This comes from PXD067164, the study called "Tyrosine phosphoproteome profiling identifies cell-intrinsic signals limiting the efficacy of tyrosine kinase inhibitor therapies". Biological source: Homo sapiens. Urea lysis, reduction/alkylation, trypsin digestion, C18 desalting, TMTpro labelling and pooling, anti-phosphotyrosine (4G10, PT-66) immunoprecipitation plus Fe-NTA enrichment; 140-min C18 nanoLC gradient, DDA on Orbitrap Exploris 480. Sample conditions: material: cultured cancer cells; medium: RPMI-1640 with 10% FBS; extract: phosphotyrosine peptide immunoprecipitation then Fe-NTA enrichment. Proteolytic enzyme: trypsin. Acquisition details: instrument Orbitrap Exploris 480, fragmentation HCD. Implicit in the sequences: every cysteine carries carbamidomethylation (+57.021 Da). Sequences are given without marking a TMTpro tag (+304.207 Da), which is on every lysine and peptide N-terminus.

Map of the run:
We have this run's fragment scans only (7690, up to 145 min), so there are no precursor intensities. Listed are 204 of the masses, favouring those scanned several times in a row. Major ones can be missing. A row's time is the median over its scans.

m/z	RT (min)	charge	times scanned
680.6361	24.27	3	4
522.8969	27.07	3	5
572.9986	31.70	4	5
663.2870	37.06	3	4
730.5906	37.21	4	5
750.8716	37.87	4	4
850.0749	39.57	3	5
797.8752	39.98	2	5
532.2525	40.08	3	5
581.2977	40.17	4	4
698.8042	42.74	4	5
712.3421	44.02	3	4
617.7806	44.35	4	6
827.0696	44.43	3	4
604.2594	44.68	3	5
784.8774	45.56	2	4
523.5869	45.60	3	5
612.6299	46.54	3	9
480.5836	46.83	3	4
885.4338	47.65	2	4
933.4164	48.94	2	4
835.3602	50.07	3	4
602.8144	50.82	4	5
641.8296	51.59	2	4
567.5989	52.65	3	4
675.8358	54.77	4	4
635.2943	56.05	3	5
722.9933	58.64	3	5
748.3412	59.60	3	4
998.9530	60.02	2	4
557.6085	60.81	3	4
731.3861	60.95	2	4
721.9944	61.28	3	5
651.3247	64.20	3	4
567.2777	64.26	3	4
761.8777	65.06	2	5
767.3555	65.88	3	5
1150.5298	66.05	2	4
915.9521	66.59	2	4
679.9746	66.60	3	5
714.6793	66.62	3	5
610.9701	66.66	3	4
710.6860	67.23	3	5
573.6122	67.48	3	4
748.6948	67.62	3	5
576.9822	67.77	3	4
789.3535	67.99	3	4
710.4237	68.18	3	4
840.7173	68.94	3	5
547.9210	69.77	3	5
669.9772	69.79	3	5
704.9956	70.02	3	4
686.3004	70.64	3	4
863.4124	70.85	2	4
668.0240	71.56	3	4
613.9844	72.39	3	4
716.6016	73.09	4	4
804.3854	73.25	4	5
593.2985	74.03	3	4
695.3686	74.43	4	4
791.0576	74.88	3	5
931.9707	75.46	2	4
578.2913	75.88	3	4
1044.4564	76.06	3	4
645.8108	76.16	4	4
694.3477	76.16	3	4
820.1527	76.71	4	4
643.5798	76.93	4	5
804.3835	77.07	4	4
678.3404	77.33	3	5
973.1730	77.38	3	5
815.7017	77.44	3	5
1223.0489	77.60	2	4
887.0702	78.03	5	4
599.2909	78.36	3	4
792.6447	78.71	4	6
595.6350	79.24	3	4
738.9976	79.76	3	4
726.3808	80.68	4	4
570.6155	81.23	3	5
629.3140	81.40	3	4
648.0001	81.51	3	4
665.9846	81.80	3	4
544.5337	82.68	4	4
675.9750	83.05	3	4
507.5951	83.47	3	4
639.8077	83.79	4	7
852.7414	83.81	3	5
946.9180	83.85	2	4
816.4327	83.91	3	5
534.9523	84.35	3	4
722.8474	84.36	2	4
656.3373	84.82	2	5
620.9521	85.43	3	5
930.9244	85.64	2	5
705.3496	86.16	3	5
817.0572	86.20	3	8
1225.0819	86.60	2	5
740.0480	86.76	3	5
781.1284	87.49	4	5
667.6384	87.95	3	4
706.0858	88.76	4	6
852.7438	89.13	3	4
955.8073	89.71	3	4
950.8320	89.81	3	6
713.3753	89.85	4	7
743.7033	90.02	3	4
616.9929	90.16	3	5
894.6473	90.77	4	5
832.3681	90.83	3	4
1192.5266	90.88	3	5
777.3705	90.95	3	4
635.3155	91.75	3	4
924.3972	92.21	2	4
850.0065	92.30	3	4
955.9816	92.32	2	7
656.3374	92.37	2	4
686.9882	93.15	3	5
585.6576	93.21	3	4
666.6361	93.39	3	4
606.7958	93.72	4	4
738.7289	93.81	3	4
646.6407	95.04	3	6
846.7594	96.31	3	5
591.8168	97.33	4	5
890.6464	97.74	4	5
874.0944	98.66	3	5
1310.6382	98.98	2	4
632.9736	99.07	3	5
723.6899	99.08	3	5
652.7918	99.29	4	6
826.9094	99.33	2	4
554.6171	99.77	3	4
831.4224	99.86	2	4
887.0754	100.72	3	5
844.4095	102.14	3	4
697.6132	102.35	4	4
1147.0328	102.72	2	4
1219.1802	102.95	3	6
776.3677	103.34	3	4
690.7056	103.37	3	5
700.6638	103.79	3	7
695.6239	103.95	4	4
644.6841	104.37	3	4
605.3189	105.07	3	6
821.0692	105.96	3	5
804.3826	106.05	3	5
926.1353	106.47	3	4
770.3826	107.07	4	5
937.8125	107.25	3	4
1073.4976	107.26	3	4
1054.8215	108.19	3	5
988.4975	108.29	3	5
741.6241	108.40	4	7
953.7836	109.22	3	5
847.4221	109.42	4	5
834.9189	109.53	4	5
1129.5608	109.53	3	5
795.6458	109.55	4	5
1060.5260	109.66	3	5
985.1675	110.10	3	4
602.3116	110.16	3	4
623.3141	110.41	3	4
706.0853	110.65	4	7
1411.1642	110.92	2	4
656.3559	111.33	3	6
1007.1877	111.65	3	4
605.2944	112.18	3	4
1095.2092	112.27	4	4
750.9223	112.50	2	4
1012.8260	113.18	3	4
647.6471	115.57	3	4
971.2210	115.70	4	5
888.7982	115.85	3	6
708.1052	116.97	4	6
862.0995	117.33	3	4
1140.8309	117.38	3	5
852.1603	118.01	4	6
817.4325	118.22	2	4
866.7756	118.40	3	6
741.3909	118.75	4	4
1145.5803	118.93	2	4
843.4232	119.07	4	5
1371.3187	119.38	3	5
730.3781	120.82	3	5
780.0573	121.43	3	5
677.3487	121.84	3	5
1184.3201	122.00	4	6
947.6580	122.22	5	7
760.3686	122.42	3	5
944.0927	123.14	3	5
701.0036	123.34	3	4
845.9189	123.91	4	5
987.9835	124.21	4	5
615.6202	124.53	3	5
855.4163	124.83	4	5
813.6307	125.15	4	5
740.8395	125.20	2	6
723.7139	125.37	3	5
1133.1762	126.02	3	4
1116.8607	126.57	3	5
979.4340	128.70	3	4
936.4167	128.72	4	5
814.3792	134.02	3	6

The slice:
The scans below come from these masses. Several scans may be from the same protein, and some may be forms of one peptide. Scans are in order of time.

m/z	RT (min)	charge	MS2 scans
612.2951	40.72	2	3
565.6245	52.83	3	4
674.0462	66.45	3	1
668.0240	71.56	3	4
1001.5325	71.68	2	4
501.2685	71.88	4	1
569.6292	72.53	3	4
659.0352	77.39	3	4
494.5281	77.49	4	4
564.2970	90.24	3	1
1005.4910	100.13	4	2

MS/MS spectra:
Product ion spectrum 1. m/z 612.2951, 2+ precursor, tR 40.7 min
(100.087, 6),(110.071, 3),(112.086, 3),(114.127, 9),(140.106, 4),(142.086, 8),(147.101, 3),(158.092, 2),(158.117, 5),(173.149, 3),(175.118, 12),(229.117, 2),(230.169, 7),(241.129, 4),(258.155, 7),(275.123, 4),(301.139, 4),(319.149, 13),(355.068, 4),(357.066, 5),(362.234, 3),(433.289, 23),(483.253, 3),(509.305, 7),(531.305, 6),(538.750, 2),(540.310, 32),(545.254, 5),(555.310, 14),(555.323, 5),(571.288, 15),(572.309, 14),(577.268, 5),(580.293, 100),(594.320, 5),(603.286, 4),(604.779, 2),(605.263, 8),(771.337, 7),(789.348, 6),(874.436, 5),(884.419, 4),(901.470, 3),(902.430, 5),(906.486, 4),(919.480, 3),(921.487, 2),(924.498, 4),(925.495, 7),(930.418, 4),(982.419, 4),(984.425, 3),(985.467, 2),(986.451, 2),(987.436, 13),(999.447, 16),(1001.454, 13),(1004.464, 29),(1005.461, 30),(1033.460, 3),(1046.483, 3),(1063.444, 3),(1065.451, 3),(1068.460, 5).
First choice: GY[Phospho]PSLM[Oxidation]R 90%
From: Tripartite motif-containing protein 29 (TRIM29, Q14134)
Annotation: 175.118 y1, 362.234 b1, 605.263 b2, 789.348 b4, 902.430 b5, 158.092 y1-NH3, 258.155 y2-CH4SO, 555.323 y5-CH4SO, 771.337 b4-H2O, 884.419 b5-H2O, 985.467 b6-CH4SO, 577.268 a2, 874.436 a5, 580.293 parent-CH4SO 2+, 603.286 parent-H2O 2+, 112.086 R-NH3 immonium

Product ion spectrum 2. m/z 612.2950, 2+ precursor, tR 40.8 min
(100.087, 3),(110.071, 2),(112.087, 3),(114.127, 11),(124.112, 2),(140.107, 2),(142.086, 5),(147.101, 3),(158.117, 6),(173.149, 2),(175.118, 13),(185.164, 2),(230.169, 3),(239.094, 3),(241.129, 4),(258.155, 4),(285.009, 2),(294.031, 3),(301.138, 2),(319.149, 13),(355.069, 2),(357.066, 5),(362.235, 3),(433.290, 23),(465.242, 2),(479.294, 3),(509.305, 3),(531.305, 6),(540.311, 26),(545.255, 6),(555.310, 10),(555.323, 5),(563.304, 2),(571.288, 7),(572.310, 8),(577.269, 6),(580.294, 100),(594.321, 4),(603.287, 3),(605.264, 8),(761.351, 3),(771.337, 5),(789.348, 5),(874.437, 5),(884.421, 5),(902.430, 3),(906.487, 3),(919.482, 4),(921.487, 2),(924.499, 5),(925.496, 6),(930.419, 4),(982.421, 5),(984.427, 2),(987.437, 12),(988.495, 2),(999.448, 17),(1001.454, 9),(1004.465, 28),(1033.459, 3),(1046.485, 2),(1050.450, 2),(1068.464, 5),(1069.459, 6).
Same precursor as scan 1 and at about the same time. Shared peaks include that scan's b1, b2, b4, b5 and y1.
First choice: GY[Phospho]PSLM[Oxidation]R 90%
From: Tripartite motif-containing protein 29 (TRIM29, Q14134)
Annotation: 175.118 y1, 362.235 b1, 605.264 b2, 789.348 b4, 902.430 b5, 258.155 y2-CH4SO, 555.323 y5-CH4SO, 771.337 b4-H2O, 884.421 b5-H2O, 577.269 a2, 761.351 a4, 874.437 a5, 563.304 parent-H3PO4 2+, 580.294 parent-CH4SO 2+, 603.287 parent-H2O 2+, 112.087 R-NH3 immonium

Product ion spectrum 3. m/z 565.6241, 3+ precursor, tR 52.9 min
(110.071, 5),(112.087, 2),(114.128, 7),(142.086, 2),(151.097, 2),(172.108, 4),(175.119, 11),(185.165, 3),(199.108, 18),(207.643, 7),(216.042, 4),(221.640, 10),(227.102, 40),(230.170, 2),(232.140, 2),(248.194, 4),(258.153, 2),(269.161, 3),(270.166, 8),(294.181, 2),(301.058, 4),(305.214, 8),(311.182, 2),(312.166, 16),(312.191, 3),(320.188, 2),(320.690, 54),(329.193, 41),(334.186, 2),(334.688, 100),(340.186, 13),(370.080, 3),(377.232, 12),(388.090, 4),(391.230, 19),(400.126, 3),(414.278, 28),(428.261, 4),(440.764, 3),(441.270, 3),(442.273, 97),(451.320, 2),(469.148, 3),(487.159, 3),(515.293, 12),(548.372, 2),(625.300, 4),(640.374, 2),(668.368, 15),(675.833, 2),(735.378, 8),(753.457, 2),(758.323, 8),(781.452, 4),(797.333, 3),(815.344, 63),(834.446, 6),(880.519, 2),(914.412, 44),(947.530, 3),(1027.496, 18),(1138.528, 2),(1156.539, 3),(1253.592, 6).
First choice: HPEIVGY[Phospho]SVPGR 99%
From: Dynamin-binding protein (DNMBP, Q6XZF7)
Annotation: 175.119 y1, 232.140 y2, 329.193 y3, 428.261 y4, 515.293 y5, 258.153 y5 2+, 758.323 y6, 815.344 y7, 914.412 y8, 1027.496 y9, 1156.539 y10, 1253.592 y11, 442.273 b1, 221.640 b1 2+, 270.166 b2 2+, 668.368 b3, 334.688 b3 2+, 781.452 b4, 391.230 b4 2+, 880.519 b5, 440.764 b5 2+, 311.182 y3-H2O, 312.166 y3-NH3, 797.333 y7-H2O, 1138.528 y10-H2O, 625.300 b8-H2O 2+, 414.278 a1, 640.374 a3, 753.457 a4, 199.108 PE-CO internal, 227.102 PE internal, 301.058 GY[Phospho] internal, 340.186 PEI internal, 370.080 GY[Phospho]S-H2O internal, 388.090 GY[Phospho]S internal, 400.126 VGY[Phospho] internal, 487.159 VGY[Phospho]S internal, 110.071 H immonium, 112.087 R-NH3 immonium, 216.042 Y(ph) immonium, 305.214 intact tag

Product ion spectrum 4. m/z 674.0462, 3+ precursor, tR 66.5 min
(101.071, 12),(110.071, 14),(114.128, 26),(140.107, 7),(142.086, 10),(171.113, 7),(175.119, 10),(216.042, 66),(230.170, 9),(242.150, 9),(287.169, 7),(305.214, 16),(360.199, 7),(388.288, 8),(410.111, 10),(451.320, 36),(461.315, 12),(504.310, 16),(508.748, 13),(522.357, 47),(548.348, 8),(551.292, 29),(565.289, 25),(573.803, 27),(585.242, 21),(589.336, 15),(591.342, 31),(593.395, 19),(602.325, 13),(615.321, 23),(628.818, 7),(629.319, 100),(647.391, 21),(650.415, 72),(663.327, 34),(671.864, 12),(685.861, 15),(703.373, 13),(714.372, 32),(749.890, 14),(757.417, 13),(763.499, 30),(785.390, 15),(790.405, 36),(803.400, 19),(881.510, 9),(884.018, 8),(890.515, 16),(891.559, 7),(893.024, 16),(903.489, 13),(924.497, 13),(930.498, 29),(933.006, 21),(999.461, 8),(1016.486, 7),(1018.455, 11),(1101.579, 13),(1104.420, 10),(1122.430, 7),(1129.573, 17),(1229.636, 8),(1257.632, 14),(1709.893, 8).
First choice: RSPY[Phospho]AGLQLGAAK 99%
From: Tripartite motif-containing protein 29 (TRIM29, Q14134)
Annotation: 451.320 y1, 522.357 y2, 593.395 y3, 650.415 y4, 763.499 y5, 891.559 y6, 461.315 b1, 548.348 b2, 1016.486 b6, 508.748 b6 2+, 1129.573 b7, 565.289 b7 2+, 1257.632 b8, 629.319 b8 2+, 685.861 b9 2+, 714.372 b10 2+, 749.890 b11 2+, 999.461 b6-NH3, 1101.579 a7, 1229.636 a8, 242.150 AGL internal, 101.071 Q immonium, 216.042 Y(ph) immonium, 305.214 intact tag

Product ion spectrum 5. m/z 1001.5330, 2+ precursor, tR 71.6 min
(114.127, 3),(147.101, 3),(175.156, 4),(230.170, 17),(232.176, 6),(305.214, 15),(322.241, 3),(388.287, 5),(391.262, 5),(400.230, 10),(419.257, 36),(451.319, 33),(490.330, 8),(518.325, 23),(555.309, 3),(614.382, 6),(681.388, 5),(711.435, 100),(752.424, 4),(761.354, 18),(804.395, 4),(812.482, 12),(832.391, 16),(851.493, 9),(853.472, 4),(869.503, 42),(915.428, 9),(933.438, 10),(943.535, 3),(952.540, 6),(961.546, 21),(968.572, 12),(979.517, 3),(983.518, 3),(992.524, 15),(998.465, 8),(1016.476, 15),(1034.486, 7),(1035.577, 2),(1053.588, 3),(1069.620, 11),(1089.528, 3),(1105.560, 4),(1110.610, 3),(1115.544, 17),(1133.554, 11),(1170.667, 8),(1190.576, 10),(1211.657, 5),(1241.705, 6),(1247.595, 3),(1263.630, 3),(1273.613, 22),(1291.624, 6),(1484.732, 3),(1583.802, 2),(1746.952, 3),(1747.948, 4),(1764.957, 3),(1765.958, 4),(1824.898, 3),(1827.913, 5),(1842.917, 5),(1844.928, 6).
First choice: NVY[Phospho]ATTVGTPYK 99%
From: Golgin subfamily A member 4 (GOLGA4, Q13439)
Annotation: 451.319 y1, 614.382 y2, 711.435 y3, 812.482 y4, 869.503 y5, 968.572 y6, 1069.620 y7, 1170.667 y8, 1241.705 y9, 1484.732 y10, 1583.802 y11, 419.257 b1, 518.325 b2, 761.354 b3, 832.391 b4, 933.438 b5, 1034.486 b6, 1133.554 b7, 1190.576 b8, 1291.624 b9, 851.493 y5-H2O, 915.428 b5-H2O, 1016.476 b6-H2O, 1115.544 b7-H2O, 1273.613 b9-H2O, 391.262 a1, 490.330 a2, 804.395 a4, 1105.560 a7, 1263.630 a9, 952.540 parent-H3PO4 2+, 992.524 parent-H2O 2+, 305.214 intact tag

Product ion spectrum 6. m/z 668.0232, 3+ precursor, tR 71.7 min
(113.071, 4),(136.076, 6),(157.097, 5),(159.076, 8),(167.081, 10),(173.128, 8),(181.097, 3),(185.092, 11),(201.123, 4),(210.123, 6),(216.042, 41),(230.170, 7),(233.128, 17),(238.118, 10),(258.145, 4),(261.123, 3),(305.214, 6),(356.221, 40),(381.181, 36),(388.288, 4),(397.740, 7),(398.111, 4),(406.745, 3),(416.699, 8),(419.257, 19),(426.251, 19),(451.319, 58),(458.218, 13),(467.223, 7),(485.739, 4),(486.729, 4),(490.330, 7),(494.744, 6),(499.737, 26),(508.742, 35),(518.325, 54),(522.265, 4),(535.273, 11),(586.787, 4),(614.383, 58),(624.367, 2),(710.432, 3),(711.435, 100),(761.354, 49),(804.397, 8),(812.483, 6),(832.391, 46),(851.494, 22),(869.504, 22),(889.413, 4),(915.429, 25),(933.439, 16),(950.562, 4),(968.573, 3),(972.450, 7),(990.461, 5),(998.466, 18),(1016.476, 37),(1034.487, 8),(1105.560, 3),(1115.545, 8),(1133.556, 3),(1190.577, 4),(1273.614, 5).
The same neutral mass as scan 5, at another charge and at about the same time. Recurring here: scan 5's b7, b8, y1, y2, y3, y4, y5 and y6.
First choice: NVY[Phospho]ATTVGTPYK 99%
From: Golgin subfamily A member 4 (GOLGA4, Q13439)
Annotation: 451.319 y1, 614.383 y2, 711.435 y3, 356.221 y3 2+, 812.483 y4, 406.745 y4 2+, 869.504 y5, 968.573 y6, 419.257 b1, 518.325 b2, 761.354 b3, 832.391 b4, 933.439 b5, 1034.487 b6, 1133.556 b7, 1190.577 b8, 397.740 y4-H2O 2+, 851.494 y5-H2O, 426.251 y5-H2O 2+, 950.562 y6-H2O, 915.429 b5-H2O, 1016.476 b6-H2O, 1115.545 b7-H2O, 1273.614 b9-H2O, 490.330 a2, 804.397 a4, 1105.560 a7, 157.097 VG internal, 159.076 GT internal, 173.128 TV-CO internal, 201.123 TV internal, 233.128 PY-CO internal, 258.145 TVG internal, 261.123 PY internal, 136.076 Y immonium, 216.042 Y(ph) immonium, 305.214 intact tag

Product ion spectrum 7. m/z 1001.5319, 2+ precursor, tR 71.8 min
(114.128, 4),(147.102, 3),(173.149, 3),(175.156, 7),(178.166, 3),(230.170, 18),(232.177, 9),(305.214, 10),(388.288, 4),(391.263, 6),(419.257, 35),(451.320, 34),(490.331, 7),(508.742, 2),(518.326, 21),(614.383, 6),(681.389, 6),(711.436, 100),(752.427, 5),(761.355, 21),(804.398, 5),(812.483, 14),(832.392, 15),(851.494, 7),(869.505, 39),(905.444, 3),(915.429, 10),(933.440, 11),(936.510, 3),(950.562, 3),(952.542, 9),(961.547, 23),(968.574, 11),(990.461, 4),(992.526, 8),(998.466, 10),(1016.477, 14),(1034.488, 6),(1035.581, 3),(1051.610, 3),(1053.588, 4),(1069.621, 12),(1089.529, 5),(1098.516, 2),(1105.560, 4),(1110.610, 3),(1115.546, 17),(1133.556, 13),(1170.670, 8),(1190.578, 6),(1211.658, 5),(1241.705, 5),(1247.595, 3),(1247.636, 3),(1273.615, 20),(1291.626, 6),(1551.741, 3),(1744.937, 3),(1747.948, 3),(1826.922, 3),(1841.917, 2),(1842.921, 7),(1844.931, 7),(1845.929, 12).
Same neutral mass as scan 6, in a different charge state and at about the same time. Shared peaks include scan 6's b7, b8, y1, y2, y3, y4, y5 and y6.
First choice: NVY[Phospho]ATTVGTPYK 99%
From: Golgin subfamily A member 4 (GOLGA4, Q13439)
Annotation: 451.320 y1, 614.383 y2, 711.436 y3, 812.483 y4, 869.505 y5, 968.574 y6, 1069.621 y7, 1170.670 y8, 1241.705 y9, 419.257 b1, 518.326 b2, 761.355 b3, 832.392 b4, 933.440 b5, 1034.488 b6, 1133.556 b7, 1190.578 b8, 1291.626 b9, 1551.741 b11, 851.494 y5-H2O, 950.562 y6-H2O, 1051.610 y7-H2O, 915.429 b5-H2O, 1016.477 b6-H2O, 1115.546 b7-H2O, 1273.615 b9-H2O, 391.263 a1, 490.331 a2, 804.398 a4, 905.444 a5, 1105.560 a7, 952.542 parent-H3PO4 2+, 992.526 parent-H2O 2+, 305.214 intact tag

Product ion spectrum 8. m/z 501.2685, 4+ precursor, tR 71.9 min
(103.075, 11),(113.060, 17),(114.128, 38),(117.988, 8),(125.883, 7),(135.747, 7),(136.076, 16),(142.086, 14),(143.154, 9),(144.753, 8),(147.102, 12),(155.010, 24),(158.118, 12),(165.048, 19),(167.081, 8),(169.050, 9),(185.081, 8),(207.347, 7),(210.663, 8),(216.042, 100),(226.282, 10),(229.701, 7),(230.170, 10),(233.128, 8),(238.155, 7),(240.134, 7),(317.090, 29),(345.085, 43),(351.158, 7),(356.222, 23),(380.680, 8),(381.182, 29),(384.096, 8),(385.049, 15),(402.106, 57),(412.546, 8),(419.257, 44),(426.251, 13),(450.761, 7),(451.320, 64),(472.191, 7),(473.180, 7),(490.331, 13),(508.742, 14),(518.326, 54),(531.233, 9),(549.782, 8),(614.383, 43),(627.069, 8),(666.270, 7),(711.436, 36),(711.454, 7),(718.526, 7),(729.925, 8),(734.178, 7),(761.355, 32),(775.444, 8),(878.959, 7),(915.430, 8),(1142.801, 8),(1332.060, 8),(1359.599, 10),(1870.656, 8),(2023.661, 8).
Same neutral mass as scan 6, at another charge and at about the same time. Shared peaks include scan 6's b1, b2, b3, y1, y2, y3 and y3 2+.
First choice: NVY[Phospho]ATTVGTPYK 99%
From: Golgin subfamily A member 4 (GOLGA4, Q13439)
Annotation: 451.320 y1, 614.383 y2, 711.436 y3, 356.222 y3 2+, 419.257 b1, 518.326 b2, 761.355 b3, 426.251 y5-H2O 2+, 915.430 b5-H2O, 490.331 a2, 136.076 Y immonium, 216.042 Y(ph) immonium

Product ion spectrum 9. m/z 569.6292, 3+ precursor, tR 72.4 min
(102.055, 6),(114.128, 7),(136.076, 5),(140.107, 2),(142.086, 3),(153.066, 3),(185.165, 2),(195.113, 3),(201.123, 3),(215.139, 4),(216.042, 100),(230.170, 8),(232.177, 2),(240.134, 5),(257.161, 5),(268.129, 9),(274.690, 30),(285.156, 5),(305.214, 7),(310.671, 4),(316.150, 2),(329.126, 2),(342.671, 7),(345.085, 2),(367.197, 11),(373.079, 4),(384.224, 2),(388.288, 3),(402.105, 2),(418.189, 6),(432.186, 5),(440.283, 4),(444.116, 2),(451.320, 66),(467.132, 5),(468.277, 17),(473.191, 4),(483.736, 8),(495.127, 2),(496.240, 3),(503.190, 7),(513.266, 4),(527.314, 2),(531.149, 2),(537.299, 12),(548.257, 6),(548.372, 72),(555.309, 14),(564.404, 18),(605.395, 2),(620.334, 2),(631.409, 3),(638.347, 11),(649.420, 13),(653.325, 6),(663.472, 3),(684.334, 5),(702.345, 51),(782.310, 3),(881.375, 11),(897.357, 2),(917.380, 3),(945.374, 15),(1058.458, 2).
First choice: YSM[Oxidation]Y[Phospho]LTPK 99%
From: Tripartite motif-containing protein 29 (TRIM29, Q14134)
Annotation: 451.320 y1, 548.372 y2, 274.690 y2 2+, 649.420 y3, 468.277 b1, 555.309 b2, 702.345 b3, 945.374 b4, 1058.458 b5, 631.409 y3-H2O, 537.299 b2-H2O, 638.347 b3-CH4SO, 684.334 b3-H2O, 881.375 b4-CH4SO, 440.283 a1, 527.314 a2, 917.380 a4, 215.139 LT internal, 136.076 Y immonium, 216.042 Y(ph) immonium, 305.214 intact tag

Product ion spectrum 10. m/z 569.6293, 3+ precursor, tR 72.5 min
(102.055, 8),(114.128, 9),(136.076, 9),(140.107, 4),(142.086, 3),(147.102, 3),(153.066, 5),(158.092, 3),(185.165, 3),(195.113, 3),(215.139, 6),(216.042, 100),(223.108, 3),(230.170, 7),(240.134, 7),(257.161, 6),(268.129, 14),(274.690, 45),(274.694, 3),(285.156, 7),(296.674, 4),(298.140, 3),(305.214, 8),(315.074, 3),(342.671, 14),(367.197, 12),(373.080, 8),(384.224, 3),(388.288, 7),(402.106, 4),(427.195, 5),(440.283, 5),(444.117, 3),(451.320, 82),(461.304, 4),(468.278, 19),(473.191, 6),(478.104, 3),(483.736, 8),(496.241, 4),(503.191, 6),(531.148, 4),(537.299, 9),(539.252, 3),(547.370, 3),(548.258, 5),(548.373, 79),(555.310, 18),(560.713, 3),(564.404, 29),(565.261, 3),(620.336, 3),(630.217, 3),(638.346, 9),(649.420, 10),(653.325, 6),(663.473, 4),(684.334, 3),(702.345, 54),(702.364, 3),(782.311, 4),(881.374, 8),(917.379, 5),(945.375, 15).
Same precursor as scan 9 and at about the same time. Recurring here: scan 9's b1, b2, b3, b4, y1, y2, y2 2+ and y3.
First choice: YSM[Oxidation]Y[Phospho]LTPK 99%
From: Tripartite motif-containing protein 29 (TRIM29, Q14134)
Annotation: 451.320 y1, 548.373 y2, 274.690 y2 2+, 649.420 y3, 468.278 b1, 555.310 b2, 702.345 b3, 945.375 b4, 537.299 b2-H2O, 638.346 b3-CH4SO, 684.334 b3-H2O, 881.374 b4-CH4SO, 440.283 a1, 917.379 a4, 215.139 LT internal, 478.104 SM[Oxidation]Y[Phospho] internal, 136.076 Y immonium, 216.042 Y(ph) immonium, 305.214 intact tag

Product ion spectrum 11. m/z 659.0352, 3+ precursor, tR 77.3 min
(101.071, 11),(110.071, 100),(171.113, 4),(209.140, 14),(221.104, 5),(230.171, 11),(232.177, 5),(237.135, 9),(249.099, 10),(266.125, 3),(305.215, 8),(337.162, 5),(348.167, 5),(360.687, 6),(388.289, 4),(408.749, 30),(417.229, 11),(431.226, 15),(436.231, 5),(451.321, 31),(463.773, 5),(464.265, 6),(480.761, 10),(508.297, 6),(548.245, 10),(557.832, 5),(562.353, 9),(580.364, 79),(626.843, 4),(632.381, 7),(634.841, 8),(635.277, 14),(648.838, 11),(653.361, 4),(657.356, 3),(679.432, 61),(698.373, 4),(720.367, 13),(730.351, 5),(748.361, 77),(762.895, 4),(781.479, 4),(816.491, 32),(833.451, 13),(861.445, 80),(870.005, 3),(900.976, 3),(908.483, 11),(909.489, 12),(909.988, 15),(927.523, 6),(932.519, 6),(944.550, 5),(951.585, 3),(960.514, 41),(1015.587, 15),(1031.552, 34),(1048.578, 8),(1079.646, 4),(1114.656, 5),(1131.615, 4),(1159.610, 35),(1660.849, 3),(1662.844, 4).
First choice: Y[Phospho]SLIVAQHVEK 99%
From: Golgin subfamily A member 4 (GOLGA4, Q13439)
Annotation: 451.321 y1, 580.364 y2, 679.432 y3, 816.491 y4, 408.749 y4 2+, 944.550 y5, 1015.587 y6, 508.297 y6 2+, 1114.656 y7, 557.832 y7 2+, 548.245 b1, 635.277 b2, 748.361 b3, 861.445 b4, 960.514 b5, 1031.552 b6, 1159.610 b7, 648.838 b8 2+, 698.373 b9 2+, 762.895 b10 2+, 562.353 y2-H2O, 927.523 y5-NH3, 463.773 y5-H2O 2+, 464.265 y5-NH3 2+, 730.351 b3-H2O, 720.367 a3, 833.451 a4, 932.519 a5, 1131.615 a7, 653.361 parent-NH3 3+, 171.113 VA internal, 209.140 HV-CO internal, 237.135 HV internal, 266.125 QH internal, 337.162 AQH internal, 436.231 VAQH internal, 101.071 Q immonium, 110.071 H immonium, 305.215 intact tag

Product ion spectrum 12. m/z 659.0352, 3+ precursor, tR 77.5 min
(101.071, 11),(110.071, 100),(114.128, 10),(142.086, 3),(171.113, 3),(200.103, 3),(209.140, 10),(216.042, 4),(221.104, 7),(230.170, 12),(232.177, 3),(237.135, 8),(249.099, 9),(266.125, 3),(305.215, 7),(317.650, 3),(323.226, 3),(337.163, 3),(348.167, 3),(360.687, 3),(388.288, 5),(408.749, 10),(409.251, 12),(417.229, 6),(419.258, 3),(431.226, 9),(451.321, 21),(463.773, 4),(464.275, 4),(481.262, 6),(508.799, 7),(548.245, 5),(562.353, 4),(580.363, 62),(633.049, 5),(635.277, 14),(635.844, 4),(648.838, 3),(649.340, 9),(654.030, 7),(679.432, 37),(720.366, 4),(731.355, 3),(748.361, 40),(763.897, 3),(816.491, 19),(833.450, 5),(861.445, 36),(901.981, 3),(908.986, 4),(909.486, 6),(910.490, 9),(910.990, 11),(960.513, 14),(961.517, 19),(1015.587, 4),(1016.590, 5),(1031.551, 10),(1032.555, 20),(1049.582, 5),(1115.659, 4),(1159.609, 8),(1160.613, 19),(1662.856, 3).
The same precursor as scan 11 and at about the same time. Recurring here: that scan's b7, b8 2+, y1, y2, y3, y4, y4 2+ and y6.
First choice: Y[Phospho]SLIVAQHVEK 99%
From: Golgin subfamily A member 4 (GOLGA4, Q13439)
Annotation: 451.321 y1, 580.363 y2, 679.432 y3, 816.491 y4, 408.749 y4 2+, 1015.587 y6, 548.245 b1, 635.277 b2, 748.361 b3, 861.445 b4, 960.513 b5, 1031.551 b6, 1159.609 b7, 648.838 b8 2+, 562.353 y2-H2O, 463.773 y5-H2O 2+, 720.366 a3, 833.450 a4, 171.113 VA internal, 200.103 AQ internal, 209.140 HV-CO internal, 237.135 HV internal, 266.125 QH internal, 337.163 AQH internal, 101.071 Q immonium, 110.071 H immonium, 216.042 Y(ph) immonium, 305.215 intact tag, 464.275 y5-H2O 2+ isotope, 1016.590 y6 isotope

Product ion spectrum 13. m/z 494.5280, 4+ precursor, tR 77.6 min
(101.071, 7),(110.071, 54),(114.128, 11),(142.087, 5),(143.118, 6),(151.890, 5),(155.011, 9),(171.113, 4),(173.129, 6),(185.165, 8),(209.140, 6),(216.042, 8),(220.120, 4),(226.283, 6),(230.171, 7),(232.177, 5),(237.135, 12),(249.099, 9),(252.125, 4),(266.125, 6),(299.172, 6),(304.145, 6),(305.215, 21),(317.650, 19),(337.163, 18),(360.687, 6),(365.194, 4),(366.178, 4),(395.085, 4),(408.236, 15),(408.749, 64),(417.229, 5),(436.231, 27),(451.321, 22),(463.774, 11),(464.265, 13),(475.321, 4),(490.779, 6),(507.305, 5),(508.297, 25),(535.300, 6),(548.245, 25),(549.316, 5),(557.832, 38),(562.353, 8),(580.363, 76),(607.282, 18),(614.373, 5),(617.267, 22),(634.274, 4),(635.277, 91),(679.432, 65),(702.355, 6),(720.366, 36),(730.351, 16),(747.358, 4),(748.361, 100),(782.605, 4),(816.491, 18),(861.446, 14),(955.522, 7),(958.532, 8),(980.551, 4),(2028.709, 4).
The same neutral mass as scan 11, in a different charge state and at about the same time. Shared peaks include scan 11's b4, y1, y2, y3, y4, y4 2+, y6 2+ and y7 2+.
First choice: Y[Phospho]SLIVAQHVEK 99%
From: Golgin subfamily A member 4 (GOLGA4, Q13439)
Annotation: 451.321 y1, 580.363 y2, 679.432 y3, 816.491 y4, 408.749 y4 2+, 508.297 y6 2+, 557.832 y7 2+, 614.373 y8 2+, 548.245 b1, 635.277 b2, 748.361 b3, 861.446 b4, 562.353 y2-H2O, 463.774 y5-H2O 2+, 464.265 y5-NH3 2+, 549.316 y7-NH3 2+, 617.267 b2-H2O, 730.351 b3-H2O, 607.282 a2, 720.366 a3, 143.118 VA-CO internal, 171.113 VA internal, 209.140 HV-CO internal, 237.135 HV internal, 266.125 QH internal, 299.172 VAQ internal, 337.163 AQH internal, 365.194 QHV internal, 366.178 HVE internal, 436.231 VAQH internal, 101.071 Q immonium, 110.071 H immonium, 216.042 Y(ph) immonium, 305.215 intact tag

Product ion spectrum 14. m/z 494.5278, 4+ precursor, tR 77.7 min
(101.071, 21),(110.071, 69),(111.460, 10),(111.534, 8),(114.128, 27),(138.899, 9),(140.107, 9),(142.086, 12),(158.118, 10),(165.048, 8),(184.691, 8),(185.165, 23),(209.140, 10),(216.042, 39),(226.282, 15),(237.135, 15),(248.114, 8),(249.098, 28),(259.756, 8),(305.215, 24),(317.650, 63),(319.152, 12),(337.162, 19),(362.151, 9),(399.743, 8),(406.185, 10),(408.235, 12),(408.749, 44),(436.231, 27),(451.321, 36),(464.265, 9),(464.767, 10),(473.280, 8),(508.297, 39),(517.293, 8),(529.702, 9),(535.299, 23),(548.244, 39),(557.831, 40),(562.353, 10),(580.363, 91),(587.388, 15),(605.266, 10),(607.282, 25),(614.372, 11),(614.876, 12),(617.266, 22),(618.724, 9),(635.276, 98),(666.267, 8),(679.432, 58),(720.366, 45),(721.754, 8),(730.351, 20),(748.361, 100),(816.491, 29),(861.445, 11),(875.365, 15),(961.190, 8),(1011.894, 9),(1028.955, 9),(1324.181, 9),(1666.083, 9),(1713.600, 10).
The same precursor as scan 13 and at about the same time. The peaks in common include that scan's y1, y2, y3, y4, y4 2+, y6 2+, y7 2+ and y8 2+.
First choice: Y[Phospho]SLIVAQHVEK 99%
From: Golgin subfamily A member 4 (GOLGA4, Q13439)
Annotation: 451.321 y1, 580.363 y2, 679.432 y3, 816.491 y4, 408.749 y4 2+, 508.297 y6 2+, 557.831 y7 2+, 614.372 y8 2+, 548.244 b1, 635.276 b2, 748.361 b3, 861.445 b4, 562.353 y2-H2O, 399.743 y4-H2O 2+, 464.265 y5-NH3 2+, 617.266 b2-H2O, 730.351 b3-H2O, 607.282 a2, 720.366 a3, 209.140 HV-CO internal, 237.135 HV internal, 337.162 AQH internal, 436.231 VAQH internal, 101.071 Q immonium, 110.071 H immonium, 216.042 Y(ph) immonium, 305.215 intact tag, 464.767 y5-NH3 2+ isotope, 614.876 y8 2+ isotope

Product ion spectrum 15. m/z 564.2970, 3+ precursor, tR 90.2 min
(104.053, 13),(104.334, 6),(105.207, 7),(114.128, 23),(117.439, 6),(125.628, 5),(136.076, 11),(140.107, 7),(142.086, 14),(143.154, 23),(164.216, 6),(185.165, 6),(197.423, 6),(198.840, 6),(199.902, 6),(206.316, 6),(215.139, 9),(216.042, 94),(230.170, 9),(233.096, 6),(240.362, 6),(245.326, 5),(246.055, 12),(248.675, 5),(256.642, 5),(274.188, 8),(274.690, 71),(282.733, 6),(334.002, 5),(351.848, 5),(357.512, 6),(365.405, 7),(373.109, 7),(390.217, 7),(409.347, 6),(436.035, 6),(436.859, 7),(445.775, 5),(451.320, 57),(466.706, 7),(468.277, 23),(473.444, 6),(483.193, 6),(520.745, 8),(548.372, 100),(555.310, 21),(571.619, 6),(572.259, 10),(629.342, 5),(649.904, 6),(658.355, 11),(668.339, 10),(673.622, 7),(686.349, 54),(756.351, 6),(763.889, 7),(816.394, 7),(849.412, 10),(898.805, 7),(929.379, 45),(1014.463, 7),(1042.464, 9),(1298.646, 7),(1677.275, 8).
Against scan 9, this peptide measures about 16.00 Da lighter. Recurring here: scan 9's b1, b2, y1, y2 and y2 2+. Shifted by that mass: that scan's b3 to 686.349, b4 to 929.379, b5 to 1042.464.
First choice: YSMY[Phospho]LTPK 98%
From: Tripartite motif-containing protein 29 (TRIM29, Q14134)
Annotation: 451.320 y1, 548.372 y2, 274.690 y2 2+, 468.277 b1, 555.310 b2, 686.349 b3, 929.379 b4, 1042.464 b5, 668.339 b3-H2O, 658.355 a3, 1014.463 a5, 215.139 LT internal, 104.053 M immonium, 136.076 Y immonium, 216.042 Y(ph) immonium

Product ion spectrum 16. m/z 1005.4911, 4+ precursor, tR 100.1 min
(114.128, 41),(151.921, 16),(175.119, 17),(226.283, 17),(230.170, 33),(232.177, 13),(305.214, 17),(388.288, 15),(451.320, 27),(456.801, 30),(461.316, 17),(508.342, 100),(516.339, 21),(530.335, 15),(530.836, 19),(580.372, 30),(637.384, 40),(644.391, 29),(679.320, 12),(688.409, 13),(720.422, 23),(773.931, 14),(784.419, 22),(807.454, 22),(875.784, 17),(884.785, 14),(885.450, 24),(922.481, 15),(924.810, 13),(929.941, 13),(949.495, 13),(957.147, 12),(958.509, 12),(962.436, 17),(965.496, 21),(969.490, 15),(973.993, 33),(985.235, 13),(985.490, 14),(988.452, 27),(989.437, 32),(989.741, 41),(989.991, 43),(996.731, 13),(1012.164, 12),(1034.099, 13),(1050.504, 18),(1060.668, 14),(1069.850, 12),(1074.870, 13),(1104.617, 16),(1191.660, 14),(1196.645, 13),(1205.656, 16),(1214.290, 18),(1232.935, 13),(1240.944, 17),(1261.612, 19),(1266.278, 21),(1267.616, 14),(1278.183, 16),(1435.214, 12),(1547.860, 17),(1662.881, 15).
First choice: RPIIQFVESGDDKNSNY[Phospho]FSM[Oxidation]DSM[Oxidation]EGK 55% / RPIIQFVESGDDKNSNYFSM[Oxidation]DS[Phospho]M[Oxidation]EGK 15% / RPIIQFVESGDDKNSNYFS[Phospho]M[Oxidation]DSM[Oxidation]EGK 10% / RPIIQFVESGDDKNS[Phospho]NYFSM[Oxidation]DSM[Oxidation]EGK 5%
From: Tripartite motif-containing protein 29 (TRIM29, Q14134)
Annotation under the best match: 451.320 y1, 508.342 y2, 637.384 y3, 784.419 y4, 461.316 b1, 456.801 b5 2+, 530.335 b6 2+, 644.391 b8 2+, 773.931 b11 2+, 1104.617 b14 2+, 884.785 b17 3+, 720.422 y4-CH4SO, 807.454 y5-CH4SO, 922.481 y6-CH4SO, 1196.645 b16-NH3 2+, 1435.214 b19-NH3 2+, 305.214 intact tag, 530.836 b6 2+ isotope

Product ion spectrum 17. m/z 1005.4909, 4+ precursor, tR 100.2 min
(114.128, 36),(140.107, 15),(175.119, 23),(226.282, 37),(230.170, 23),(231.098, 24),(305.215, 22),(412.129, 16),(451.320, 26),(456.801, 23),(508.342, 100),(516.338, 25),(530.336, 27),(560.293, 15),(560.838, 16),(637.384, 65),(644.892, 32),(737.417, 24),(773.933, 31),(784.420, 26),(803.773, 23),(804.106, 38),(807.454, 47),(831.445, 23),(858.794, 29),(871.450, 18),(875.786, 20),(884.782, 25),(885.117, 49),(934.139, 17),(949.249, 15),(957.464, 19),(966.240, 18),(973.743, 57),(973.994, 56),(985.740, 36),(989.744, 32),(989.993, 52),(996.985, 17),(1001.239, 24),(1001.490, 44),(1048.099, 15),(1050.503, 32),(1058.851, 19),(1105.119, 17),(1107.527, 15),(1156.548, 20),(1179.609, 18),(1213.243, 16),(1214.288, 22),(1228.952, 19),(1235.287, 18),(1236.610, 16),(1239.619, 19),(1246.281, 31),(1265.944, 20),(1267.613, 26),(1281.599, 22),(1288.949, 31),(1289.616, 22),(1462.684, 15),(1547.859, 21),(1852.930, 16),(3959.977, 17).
First choice: RPIIQFVESGDDKNSNY[Phospho]FSM[Oxidation]DSM[Oxidation]EGK 55% / RPIIQFVESGDDKNS[Phospho]NYFSM[Oxidation]DSM[Oxidation]EGK 20% / RPIIQFVESGDDKNSNYFS[Phospho]M[Oxidation]DSM[Oxidation]EGK 15%
From: Tripartite motif-containing protein 29 (TRIM29, Q14134)
Annotation under the best match: 451.320 y1, 508.342 y2, 637.384 y3, 784.420 y4, 871.450 y5, 456.801 b5 2+, 530.336 b6 2+, 773.933 b11 2+, 831.445 b12 2+, 803.773 b16 3+, 884.782 b17 3+, 807.454 y5-CH4SO, 1156.548 y8-CH4SO, 1001.239 parent-NH3 4+, 305.215 intact tag, 804.106 b16 3+ isotope, 885.117 b17 3+ isotope, 1001.490 parent-NH3 4+ isotope

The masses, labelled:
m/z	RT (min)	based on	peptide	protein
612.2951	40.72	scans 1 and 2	GY[Phospho]PSLM[Oxidation]R	TRIM29
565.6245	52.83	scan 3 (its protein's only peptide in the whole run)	HPEIVGY[Phospho]SVPGR	DNMBP (rests on one peptide)
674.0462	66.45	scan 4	RSPY[Phospho]AGLQLGAAK	TRIM29
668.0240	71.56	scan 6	NVY[Phospho]ATTVGTPYK	GOLGA4
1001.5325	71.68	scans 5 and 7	NVY[Phospho]ATTVGTPYK	GOLGA4
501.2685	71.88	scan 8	NVY[Phospho]ATTVGTPYK	GOLGA4
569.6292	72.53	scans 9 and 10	YSM[Oxidation]Y[Phospho]LTPK	TRIM29
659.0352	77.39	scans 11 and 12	Y[Phospho]SLIVAQHVEK	GOLGA4
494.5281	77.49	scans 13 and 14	Y[Phospho]SLIVAQHVEK	GOLGA4
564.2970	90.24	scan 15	YSMY[Phospho]LTPK	TRIM29
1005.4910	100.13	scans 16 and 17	RPIIQFVESGDDKNSNY[Phospho]FSM[Oxidation]DSM[Oxidation]EGK (site uncertain)	TRIM29

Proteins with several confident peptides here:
- Scans 1, 2, 4, 9, 10, 15, 16 and 17: 4 peptides of Tripartite motif-containing protein 29 (TRIM29, Q14134). These scans cover residues 77-115, 471-478 and 543-549 of its 588 residues.
- Scans 5, 6, 7, 8, 11, 12, 13 and 14: 2 peptides of Golgin subfamily A member 4 (GOLGA4, Q13439). These scans cover residues 1808-1818 and 2146-2157 of its 2230 residues.